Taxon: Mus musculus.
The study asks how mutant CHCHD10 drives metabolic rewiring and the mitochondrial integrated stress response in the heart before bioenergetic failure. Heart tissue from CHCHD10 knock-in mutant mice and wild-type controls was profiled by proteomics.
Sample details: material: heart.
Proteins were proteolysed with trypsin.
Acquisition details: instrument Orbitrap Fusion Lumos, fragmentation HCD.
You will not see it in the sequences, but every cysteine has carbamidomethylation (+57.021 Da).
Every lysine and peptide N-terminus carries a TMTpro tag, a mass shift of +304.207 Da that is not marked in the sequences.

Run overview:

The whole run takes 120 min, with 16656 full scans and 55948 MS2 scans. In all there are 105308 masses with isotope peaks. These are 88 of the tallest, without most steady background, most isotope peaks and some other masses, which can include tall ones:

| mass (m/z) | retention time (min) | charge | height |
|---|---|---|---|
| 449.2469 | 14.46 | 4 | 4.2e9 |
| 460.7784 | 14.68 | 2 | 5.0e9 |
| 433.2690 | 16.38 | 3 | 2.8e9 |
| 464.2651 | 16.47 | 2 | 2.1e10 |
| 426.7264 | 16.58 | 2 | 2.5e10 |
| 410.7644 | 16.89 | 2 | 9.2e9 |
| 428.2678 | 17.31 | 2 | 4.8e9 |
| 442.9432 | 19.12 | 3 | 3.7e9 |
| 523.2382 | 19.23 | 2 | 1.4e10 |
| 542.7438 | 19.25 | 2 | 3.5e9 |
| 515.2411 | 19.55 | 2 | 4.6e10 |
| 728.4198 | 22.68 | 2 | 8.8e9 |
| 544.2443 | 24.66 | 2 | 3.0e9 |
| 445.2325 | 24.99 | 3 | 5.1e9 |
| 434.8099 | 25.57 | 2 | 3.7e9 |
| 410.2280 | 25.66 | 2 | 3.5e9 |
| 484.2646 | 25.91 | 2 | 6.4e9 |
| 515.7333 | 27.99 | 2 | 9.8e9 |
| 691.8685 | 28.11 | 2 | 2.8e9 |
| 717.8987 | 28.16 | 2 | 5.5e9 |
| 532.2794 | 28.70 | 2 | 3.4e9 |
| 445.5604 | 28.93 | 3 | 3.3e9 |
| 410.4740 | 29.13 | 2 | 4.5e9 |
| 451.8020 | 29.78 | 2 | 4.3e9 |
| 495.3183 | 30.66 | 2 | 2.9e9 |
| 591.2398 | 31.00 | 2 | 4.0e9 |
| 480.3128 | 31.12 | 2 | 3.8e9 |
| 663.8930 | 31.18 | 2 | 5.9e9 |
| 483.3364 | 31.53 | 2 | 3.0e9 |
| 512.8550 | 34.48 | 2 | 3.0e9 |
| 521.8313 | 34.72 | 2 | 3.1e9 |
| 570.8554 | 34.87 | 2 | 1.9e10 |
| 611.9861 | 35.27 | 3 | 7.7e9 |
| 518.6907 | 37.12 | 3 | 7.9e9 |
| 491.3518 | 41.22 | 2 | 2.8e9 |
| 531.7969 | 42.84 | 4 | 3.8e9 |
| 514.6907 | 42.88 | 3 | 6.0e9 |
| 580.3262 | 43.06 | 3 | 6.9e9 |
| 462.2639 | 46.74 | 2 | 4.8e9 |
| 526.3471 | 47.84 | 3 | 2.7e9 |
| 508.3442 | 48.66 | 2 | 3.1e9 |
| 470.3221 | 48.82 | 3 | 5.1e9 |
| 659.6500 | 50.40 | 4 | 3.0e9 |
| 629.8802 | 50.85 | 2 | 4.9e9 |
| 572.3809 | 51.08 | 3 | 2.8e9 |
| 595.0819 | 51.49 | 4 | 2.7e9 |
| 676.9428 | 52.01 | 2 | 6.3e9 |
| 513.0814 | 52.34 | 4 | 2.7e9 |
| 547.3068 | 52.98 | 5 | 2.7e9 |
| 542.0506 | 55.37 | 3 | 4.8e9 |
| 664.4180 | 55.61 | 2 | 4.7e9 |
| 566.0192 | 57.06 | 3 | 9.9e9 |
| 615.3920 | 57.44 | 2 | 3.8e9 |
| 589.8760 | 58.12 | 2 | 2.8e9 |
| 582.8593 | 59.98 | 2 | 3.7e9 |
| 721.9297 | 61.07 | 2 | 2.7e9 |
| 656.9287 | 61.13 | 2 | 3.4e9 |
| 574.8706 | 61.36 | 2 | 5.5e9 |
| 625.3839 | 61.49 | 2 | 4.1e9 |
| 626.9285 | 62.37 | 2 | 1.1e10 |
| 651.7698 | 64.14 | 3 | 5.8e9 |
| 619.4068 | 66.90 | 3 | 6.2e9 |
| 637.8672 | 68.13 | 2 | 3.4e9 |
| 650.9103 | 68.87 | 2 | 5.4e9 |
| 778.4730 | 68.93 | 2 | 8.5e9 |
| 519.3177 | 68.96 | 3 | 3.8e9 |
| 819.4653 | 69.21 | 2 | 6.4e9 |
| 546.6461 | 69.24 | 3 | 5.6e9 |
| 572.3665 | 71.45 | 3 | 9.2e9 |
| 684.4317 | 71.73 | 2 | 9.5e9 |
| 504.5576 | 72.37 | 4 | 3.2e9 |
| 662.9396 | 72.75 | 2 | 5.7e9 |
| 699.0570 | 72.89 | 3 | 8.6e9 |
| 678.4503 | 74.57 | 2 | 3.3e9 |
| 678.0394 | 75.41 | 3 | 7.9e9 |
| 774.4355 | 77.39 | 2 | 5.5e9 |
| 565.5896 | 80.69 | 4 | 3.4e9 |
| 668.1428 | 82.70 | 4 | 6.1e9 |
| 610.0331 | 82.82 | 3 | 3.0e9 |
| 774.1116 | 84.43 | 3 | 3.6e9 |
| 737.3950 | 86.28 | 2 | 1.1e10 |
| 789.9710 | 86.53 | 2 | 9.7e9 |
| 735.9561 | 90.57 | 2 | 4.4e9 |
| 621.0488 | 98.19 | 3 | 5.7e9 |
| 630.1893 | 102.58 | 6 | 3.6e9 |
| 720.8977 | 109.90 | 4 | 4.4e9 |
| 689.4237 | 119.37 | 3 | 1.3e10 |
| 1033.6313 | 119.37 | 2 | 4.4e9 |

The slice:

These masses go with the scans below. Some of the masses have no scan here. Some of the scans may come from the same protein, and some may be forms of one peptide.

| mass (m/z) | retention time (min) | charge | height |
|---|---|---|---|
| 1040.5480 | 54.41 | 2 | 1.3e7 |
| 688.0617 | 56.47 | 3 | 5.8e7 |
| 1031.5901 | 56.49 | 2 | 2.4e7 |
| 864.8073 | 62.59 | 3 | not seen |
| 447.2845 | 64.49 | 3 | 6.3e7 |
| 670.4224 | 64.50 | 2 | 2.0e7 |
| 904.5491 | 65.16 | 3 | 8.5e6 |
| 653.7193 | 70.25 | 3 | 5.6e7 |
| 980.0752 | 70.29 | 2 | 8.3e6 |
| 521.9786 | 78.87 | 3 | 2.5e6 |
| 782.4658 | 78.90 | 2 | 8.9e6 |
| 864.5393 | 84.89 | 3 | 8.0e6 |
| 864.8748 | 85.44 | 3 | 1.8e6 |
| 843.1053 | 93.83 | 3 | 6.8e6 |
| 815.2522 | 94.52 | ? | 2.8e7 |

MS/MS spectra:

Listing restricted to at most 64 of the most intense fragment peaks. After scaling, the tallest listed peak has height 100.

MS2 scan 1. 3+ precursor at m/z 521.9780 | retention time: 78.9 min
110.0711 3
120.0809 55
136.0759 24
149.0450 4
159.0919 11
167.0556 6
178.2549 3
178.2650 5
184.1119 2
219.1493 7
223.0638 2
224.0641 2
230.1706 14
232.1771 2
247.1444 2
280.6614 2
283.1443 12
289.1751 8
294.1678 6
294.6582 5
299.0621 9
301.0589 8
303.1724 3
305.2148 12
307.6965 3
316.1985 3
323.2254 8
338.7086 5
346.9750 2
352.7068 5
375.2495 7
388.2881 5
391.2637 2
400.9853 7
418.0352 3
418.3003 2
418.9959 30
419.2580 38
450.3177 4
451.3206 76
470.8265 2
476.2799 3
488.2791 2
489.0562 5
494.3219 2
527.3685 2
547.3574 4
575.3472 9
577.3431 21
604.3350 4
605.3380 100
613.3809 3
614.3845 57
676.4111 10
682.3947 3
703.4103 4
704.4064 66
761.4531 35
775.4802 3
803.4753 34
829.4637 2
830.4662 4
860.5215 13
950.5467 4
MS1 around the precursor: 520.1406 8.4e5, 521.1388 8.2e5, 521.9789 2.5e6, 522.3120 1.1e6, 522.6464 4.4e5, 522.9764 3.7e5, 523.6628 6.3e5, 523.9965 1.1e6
Best match: NWVVFYK (99%)
From: von Willebrand factor A domain-containing protein 8 (Vwa8, Q8CC88)
Marked peaks:
imm F 120.08
imm Y 136.08
imm W 159.09
VF-CO internal 219.15
VF internal 247.14
cleaved tag 305.21
y2++ 307.70
a1+ 391.26
b1+ 419.26
y1+ 451.32
a2+ 577.34
b2+ 605.34
y2+ 614.38
a3+ 676.41
b3+ 704.41
y3+ 761.45
a4+ 775.48
b4+ 803.48
y4+ 860.52
b5+ 950.55

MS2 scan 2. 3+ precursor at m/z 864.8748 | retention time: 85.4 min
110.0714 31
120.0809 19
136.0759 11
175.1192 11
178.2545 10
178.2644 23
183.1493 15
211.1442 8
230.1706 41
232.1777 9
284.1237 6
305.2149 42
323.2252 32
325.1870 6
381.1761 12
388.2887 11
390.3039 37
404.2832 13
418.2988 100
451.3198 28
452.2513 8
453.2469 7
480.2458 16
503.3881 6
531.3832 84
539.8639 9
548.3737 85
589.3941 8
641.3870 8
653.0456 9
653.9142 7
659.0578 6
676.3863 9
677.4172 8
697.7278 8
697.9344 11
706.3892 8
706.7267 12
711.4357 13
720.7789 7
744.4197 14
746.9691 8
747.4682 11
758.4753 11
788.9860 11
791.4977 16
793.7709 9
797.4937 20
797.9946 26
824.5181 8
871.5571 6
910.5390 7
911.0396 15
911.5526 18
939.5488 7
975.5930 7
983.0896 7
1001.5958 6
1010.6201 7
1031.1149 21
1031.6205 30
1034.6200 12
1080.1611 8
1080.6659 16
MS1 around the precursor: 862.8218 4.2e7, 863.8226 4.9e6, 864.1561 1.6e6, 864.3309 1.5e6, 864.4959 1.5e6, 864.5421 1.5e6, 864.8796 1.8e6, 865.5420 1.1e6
Best match: ILPPGEVPLKDLYPK as its M+1 isotope (99%)
From: von Willebrand factor A domain-containing protein 8 (Vwa8, Q8CC88)
Marked peaks:
imm Y 136.08
LP-CO internal 183.15
LP internal 211.14
PGE internal 284.12
cleaved tag 305.21
PPGE internal 381.18
a1+ 390.30
b1+ 418.30
y1+ 451.32
PPGEV internal 480.25
a2+ 503.39
b2+ 531.38
y2+ 548.37
y6-H2O++ 677.42
y3+ 711.44
PLKD internal 758.48
y8++ 791.50
y4+ 824.52
PLKDL internal 871.56
b6+ 911.55
y5+ 939.55
b7+ 1010.62
y13++ 1031.11
y13++ M+1 1031.62
PLKDLY internal 1034.62

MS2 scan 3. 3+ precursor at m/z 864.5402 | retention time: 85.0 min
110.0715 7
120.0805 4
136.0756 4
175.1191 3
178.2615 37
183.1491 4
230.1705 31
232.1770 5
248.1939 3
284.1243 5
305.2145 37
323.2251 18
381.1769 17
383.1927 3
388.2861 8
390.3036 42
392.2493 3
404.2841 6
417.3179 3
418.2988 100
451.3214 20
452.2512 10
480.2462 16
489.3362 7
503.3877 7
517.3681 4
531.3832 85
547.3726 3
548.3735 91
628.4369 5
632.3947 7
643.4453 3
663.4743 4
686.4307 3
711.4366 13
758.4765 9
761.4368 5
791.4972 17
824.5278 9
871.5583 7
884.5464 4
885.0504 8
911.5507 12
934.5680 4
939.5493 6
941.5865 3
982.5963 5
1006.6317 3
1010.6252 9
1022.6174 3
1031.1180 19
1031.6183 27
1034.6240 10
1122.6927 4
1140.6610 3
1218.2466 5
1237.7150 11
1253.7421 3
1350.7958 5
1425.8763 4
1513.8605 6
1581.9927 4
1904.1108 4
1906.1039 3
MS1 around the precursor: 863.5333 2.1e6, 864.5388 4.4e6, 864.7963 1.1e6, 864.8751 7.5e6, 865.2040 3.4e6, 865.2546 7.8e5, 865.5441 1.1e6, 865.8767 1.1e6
Best match: ILPPGEVPLKDLYPK (99%)
From: von Willebrand factor A domain-containing protein 8 (Vwa8, Q8CC88)
Marked peaks:
imm Y 136.08
PGE internal 284.12
cleaved tag 305.21
PPGE internal 381.18
PGEV internal 383.19
a1+ 390.30
b1+ 418.30
y1+ 451.32
PPGEV internal 480.25
a2+ 503.39
b2+ 531.38
y2+ 548.37
b3+ 628.44
PLK internal 643.45
y6++ 686.43
y3+ 711.44
PLKD internal 758.48
y8++ 791.50
y4+ 824.53
PLKDL internal 871.56
b11++ 884.55
b6+ 911.55
y5+ 939.55
y12++ 982.60
b7+ 1010.63
b13++ 1022.62
y13++ 1031.12
y13++ M+1 1031.62
PLKDLY internal 1034.62
y8+ 1581.99

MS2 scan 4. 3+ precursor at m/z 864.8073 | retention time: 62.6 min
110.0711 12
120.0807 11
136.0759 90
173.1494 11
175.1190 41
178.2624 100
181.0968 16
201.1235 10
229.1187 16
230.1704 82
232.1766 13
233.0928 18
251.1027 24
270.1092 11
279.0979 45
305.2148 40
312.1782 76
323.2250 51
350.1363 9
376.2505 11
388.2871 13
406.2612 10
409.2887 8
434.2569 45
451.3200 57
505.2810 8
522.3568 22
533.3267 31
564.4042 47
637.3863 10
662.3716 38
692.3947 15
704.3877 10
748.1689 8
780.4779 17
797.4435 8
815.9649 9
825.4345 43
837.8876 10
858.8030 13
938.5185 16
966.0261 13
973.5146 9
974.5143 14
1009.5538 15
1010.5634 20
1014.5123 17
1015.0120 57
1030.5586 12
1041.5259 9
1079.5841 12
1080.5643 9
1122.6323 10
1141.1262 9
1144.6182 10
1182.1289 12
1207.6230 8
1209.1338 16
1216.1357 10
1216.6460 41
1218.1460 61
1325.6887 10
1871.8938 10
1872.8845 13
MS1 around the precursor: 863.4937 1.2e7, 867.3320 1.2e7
Best match: EVEYIALSRDTTETDLK as its M+1 isotope (90%)
From: von Willebrand factor A domain-containing protein 8 (Vwa8, Q8CC88)
Marked peaks:
imm Y 136.08
cleaved tag 305.21
a1+ 406.26
b1+ 434.26
y1+ 451.32
b2+ 533.33
y2+ 564.40
b3+ 662.37
y4+ 780.48
b4+ 825.43
prec-NH3+++ 858.80
b5+ 938.52
b6+ 1009.55
y6+ 1010.56
b15++ 1014.51
b15++ M+1 1015.01
y16++ 1079.58
b7+ 1122.63

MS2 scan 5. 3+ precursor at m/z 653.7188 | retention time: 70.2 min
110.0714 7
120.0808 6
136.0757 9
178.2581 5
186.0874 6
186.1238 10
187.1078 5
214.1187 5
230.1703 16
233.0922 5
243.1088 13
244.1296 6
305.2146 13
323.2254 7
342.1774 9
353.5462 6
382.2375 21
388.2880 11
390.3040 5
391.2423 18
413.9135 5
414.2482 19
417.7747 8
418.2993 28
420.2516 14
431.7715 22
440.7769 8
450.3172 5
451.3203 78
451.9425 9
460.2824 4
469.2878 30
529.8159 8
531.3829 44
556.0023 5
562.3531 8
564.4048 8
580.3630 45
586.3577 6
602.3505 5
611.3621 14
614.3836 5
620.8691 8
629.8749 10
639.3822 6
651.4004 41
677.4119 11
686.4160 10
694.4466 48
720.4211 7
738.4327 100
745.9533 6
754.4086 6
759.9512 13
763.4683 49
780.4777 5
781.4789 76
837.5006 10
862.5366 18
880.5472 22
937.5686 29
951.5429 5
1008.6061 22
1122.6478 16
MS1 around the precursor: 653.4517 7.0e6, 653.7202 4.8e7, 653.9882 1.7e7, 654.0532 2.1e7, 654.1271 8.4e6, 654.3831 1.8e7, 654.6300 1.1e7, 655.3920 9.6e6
Best match: LLYSVGANVSAEK (99%)
From: von Willebrand factor A domain-containing protein 8 (Vwa8, Q8CC88)
Marked peaks:
imm Y 136.08
AN internal 186.09
NV-CO internal 186.12
SV internal 187.11
NV internal 214.12
GAN internal 243.11
SVG internal 244.13
cleaved tag 305.21
VGAN internal 342.18
a1+ 390.30
b1+ 418.30
y1+ 451.32
b2+ 531.38
y2-H2O+ 562.35
y2+ 580.36
y3+ 651.40
b3+ 694.45
y4-H2O+ 720.42
y4+ 738.43
b4-H2O+ 763.47
b4+ 781.48
y5+ 837.50
b5-H2O+ 862.54
b5+ 880.55
b6+ 937.57
y6+ 951.54
b7+ 1008.61
b8+ 1122.65

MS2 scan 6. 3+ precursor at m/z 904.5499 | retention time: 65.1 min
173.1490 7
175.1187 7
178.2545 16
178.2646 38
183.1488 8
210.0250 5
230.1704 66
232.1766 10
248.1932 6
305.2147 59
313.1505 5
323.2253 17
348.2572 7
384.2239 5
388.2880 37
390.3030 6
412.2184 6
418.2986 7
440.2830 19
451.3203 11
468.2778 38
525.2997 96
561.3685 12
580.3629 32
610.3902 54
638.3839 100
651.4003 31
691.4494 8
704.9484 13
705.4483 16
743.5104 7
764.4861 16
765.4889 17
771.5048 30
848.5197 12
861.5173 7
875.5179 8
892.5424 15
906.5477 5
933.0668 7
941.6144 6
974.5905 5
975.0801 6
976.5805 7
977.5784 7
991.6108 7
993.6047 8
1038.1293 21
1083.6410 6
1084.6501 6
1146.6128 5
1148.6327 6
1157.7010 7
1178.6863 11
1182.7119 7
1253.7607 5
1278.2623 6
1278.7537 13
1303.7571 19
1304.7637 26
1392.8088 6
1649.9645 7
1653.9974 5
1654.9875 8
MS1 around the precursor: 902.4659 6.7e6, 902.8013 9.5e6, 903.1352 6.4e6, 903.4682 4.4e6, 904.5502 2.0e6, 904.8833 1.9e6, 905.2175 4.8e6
Best match: YGIPIGAKPTNVQLAKE (99%)
From: von Willebrand factor A domain-containing protein 8 (Vwa8, Q8CC88)
Marked peaks:
cleaved tag 305.21
PTN internal 313.15
PTNV internal 412.22
a1+ 440.28
b1+ 468.28
b2+ 525.30
GAK internal 561.37
y2+ 580.36
a3+ 610.39
b3+ 638.38
y3+ 651.40
b8++ 704.95
b8++ M+1 705.45
y4+ 764.49
PIGAK internal 771.50
b5+ 848.52
y5-NH3+ 875.52
y5+ 892.54
b7+ 976.58
b7+ M+1 977.58
y6+ 991.61
y9+ 1303.76
y9+ M+1 1304.76

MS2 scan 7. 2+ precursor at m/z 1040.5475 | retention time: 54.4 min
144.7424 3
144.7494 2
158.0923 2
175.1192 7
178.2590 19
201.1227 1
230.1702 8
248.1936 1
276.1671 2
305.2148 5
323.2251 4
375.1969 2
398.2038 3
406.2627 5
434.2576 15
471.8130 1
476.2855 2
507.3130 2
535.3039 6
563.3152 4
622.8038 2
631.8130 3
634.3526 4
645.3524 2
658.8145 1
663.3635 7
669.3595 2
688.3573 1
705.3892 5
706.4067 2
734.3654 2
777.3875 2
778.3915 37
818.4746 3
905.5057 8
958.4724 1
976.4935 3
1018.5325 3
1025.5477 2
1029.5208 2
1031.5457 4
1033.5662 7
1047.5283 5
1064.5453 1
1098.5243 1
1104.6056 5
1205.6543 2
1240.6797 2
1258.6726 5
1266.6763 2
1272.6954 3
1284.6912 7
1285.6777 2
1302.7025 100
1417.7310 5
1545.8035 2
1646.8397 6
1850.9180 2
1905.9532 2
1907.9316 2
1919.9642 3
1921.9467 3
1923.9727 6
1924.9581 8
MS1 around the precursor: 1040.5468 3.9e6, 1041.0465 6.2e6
Best match: ETQDPTAQSLAASLSTR (99%)
From: von Willebrand factor A domain-containing protein 8 (Vwa8, Q8CC88)
Marked peaks:
y1-NH3+ 158.09
y1+ 175.12
SL internal 201.12
y2+ 276.17
cleaved tag 305.21
PTAQ internal 398.20
a1+ 406.26
b1+ 434.26
y4+ 476.29
a2+ 507.31
b2+ 535.30
y5+ 563.32
y6+ 634.35
b3-H2O+ 645.35
b3+ 663.36
y7-NH3+ 688.36
y7+ 705.39
b4+ 778.39
y8+ 818.47
y9+ 905.51
b6+ 976.49
b7-H2O+ 1029.52
prec-H2O++ 1031.55
y10+ 1033.57
b7+ 1047.53
y11+ 1104.61
y12+ 1205.65
y13-H2O+ 1284.69
y13-NH3+ 1285.68
y13+ 1302.70
y14+ 1417.73
y16+ 1646.84

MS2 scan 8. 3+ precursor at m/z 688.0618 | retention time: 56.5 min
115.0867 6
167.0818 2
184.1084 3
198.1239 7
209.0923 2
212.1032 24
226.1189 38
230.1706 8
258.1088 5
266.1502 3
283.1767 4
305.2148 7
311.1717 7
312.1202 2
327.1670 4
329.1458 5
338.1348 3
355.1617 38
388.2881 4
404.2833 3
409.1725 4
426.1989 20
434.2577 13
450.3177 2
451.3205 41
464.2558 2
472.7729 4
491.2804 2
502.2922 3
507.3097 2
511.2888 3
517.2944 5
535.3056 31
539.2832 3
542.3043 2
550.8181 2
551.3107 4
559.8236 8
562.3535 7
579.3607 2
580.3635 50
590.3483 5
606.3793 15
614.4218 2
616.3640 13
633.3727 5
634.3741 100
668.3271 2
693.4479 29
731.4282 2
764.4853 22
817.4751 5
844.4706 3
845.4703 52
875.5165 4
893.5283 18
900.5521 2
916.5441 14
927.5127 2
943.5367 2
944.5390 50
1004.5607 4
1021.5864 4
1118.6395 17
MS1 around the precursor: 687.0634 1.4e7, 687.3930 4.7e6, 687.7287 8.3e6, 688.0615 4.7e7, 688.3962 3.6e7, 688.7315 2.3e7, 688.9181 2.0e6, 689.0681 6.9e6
Best match: ETVPNVPQEALEK (99%)
From: von Willebrand factor A domain-containing protein 8 (Vwa8, Q8CC88)
Marked peaks:
PN-CO internal 184.11
PQ-CO internal 198.12
PN internal 212.10
PQ internal 226.12
QE internal 258.11
cleaved tag 305.21
VPN internal 311.17
QEA internal 329.15
PQE internal 355.16
PQEA internal 426.20
b1+ 434.26
y1+ 451.32
y6-H2O++ 502.29
a2+ 507.31
b2-H2O+ 517.29
b2+ 535.31
PQEAL internal 539.28
y7-H2O++ 550.82
y7-NH3++ 551.31
y7++ 559.82
y2-H2O+ 562.35
y2+ 580.36
a3+ 606.38
b3-H2O+ 616.36
b3+ 634.37
PQEALE internal 668.33
y3+ 693.45
b4+ 731.43
y4+ 764.49
a5+ 817.48
b5+ 845.47
y5-H2O+ 875.52
y5+ 893.53
a6+ 916.54
b6-NH3+ 927.51
b6+ 944.54
y6-NH3+ 1004.56
y6+ 1021.59
y7+ 1118.64

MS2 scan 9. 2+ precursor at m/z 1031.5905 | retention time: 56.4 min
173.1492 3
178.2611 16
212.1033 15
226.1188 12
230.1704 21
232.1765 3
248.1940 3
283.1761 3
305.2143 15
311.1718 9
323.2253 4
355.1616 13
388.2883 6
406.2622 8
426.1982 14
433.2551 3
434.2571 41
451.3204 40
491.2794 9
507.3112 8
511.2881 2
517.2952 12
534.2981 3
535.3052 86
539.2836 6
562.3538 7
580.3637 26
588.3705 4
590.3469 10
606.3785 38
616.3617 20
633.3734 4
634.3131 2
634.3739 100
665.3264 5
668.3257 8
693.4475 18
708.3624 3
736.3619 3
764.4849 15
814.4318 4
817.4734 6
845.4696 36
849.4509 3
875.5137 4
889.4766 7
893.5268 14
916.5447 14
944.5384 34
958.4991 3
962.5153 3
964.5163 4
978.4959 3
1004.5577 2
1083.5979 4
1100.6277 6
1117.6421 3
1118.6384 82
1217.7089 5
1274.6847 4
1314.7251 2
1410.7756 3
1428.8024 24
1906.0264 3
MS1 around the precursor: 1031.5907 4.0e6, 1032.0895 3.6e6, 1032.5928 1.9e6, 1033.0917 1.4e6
Same neutral mass as scan 8, in a different charge state and at about the same time. Shared peaks include that scan's b5+, b6+, y1+, y2+, y3+, y4+, y5+ and y7+.
Best match: ETVPNVPQEALEK (99%)
From: von Willebrand factor A domain-containing protein 8 (Vwa8, Q8CC88)
Marked peaks:
PN internal 212.10
PQ internal 226.12
cleaved tag 305.21
VPN internal 311.17
PQE internal 355.16
a1+ 406.26
PQEA internal 426.20
b1+ 434.26
y1+ 451.32
a2+ 507.31
b2-H2O+ 517.30
b2+ 535.31
PQEAL internal 539.28
y2-H2O+ 562.35
y2+ 580.36
a3+ 606.38
b3-H2O+ 616.36
b3+ 634.37
PNVPQE internal 665.33
PQEALE internal 668.33
y3+ 693.45
y4+ 764.48
a5+ 817.47
b5+ 845.47
y5-H2O+ 875.51
y5+ 893.53
a6+ 916.54
b6+ 944.54
y6-NH3+ 1004.56
y7-H2O+ 1100.63
y7+ 1118.64
y8+ 1217.71
y9-NH3+ 1314.73
y10+ 1428.80

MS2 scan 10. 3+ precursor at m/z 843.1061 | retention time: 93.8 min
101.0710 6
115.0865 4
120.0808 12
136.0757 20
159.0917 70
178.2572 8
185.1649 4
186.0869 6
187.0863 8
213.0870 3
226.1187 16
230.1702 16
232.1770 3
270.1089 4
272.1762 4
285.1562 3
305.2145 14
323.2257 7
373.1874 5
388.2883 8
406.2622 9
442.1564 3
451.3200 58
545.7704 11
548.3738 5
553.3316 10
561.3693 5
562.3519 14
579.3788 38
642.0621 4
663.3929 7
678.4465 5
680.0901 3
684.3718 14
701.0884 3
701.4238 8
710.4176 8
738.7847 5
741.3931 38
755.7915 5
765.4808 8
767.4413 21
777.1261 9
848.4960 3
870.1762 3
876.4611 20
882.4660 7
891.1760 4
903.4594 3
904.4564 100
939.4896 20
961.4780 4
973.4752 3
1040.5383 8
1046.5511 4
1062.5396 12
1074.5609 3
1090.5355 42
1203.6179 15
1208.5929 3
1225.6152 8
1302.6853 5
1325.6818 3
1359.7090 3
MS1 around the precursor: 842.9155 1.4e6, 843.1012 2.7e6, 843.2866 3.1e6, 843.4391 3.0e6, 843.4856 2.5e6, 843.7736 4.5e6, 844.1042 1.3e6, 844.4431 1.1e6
Best match: TFMGYWIVGQTGN(+0.98)GMQK (99%)
From: von Willebrand factor A domain-containing protein 8 (Vwa8, Q8CC88)
Marked peaks:
imm Q 101.07
imm F 120.08
imm Y 136.08
imm W 159.09
GQ internal 186.09
VGQ internal 285.16
cleaved tag 305.21
b1+ 406.26
y1+ 451.32
b2+ 553.33
y2-H2O+ 561.37
y2-NH3+ 562.35
y2+ 579.38
b3+ 684.37
y3+ 710.42
b4+ 741.39
y4+ 767.44
a5+ 876.46
y5+ 882.47
b5+ 904.46
y6+ 939.49
y7+ 1040.54
a6+ 1062.54
b6+ 1090.54
b7+ 1203.62
y9-NH3+ 1208.59
y9+ 1225.62
b8+ 1302.69
b9+ 1359.71

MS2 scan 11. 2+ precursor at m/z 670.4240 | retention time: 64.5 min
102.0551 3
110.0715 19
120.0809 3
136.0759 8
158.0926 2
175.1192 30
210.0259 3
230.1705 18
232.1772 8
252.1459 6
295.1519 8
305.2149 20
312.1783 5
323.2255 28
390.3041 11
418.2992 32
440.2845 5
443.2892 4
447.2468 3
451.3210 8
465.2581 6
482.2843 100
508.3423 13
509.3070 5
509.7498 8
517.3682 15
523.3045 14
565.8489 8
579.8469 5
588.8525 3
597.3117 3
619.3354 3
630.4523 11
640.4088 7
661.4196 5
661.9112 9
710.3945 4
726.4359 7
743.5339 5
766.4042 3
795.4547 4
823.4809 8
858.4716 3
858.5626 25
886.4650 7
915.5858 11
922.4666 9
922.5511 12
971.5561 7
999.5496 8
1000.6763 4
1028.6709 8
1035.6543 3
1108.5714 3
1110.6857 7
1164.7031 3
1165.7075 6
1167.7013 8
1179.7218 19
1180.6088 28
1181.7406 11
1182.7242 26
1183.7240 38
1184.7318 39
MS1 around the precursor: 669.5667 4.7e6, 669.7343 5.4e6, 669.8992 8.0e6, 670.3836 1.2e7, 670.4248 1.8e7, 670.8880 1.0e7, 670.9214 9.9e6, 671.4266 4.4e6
Best match: LVLLDGIHR (99%)
From: von Willebrand factor A domain-containing protein 8 (Vwa8, Q8CC88)
Marked peaks:
imm H 110.07
y1-NH3+ 158.09
y1+ 175.12
y2-NH3+ 295.15
cleaved tag 305.21
y2+ 312.18
a1+ 390.30
b1+ 418.30
y4-NH3+ 465.26
y4+ 482.28
b2+ 517.37
y5+ 597.31
b3+ 630.45
prec-H2O++ 661.42
prec-NH3++ 661.91
y6+ 710.39
b4+ 743.53
y7+ 823.48
b5+ 858.56
b6+ 915.59
y8+ 922.55
a7+ 1000.68
b7+ 1028.67

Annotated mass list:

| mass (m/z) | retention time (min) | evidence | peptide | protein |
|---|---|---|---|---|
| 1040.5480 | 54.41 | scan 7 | ETQDPTAQSLAASLSTR | Vwa8 |
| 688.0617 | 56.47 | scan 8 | ETVPNVPQEALEK | Vwa8 |
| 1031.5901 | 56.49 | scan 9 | ETVPNVPQEALEK | Vwa8 |
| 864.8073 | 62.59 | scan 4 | EVEYIALSRDTTETDLK as its M+1 isotope | Vwa8 |
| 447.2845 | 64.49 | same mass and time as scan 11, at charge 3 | LVLLDGIHR | Vwa8 |
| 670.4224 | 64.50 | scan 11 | LVLLDGIHR | Vwa8 |
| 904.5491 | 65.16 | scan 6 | YGIPIGAKPTNVQLAKE | Vwa8 |
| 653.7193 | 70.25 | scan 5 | LLYSVGANVSAEK | Vwa8 |
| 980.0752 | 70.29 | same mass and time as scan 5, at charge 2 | LLYSVGANVSAEK | Vwa8 |
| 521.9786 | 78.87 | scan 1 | NWVVFYK | Vwa8 |
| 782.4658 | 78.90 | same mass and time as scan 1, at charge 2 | NWVVFYK | Vwa8 |
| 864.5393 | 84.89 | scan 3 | ILPPGEVPLKDLYPK | Vwa8 |
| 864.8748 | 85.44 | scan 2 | ILPPGEVPLKDLYPK as its M+1 isotope | Vwa8 |
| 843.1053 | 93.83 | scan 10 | TFMGYWIVGQTGN(+0.98)GMQK | Vwa8 |
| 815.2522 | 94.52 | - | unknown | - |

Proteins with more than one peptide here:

- Scans 1, 2, 3, 4, 5, 6, 7, 8, 9, 10 and 11: 9 peptides of von Willebrand factor A domain-containing protein 8 (Vwa8, Q8CC88). These scans cover residues 129-145, 276-288, 509-517, 621-633, 643-659, 1022-1038, 1045-1061, 1237-1243 and 1427-1441 of its 1905 residues.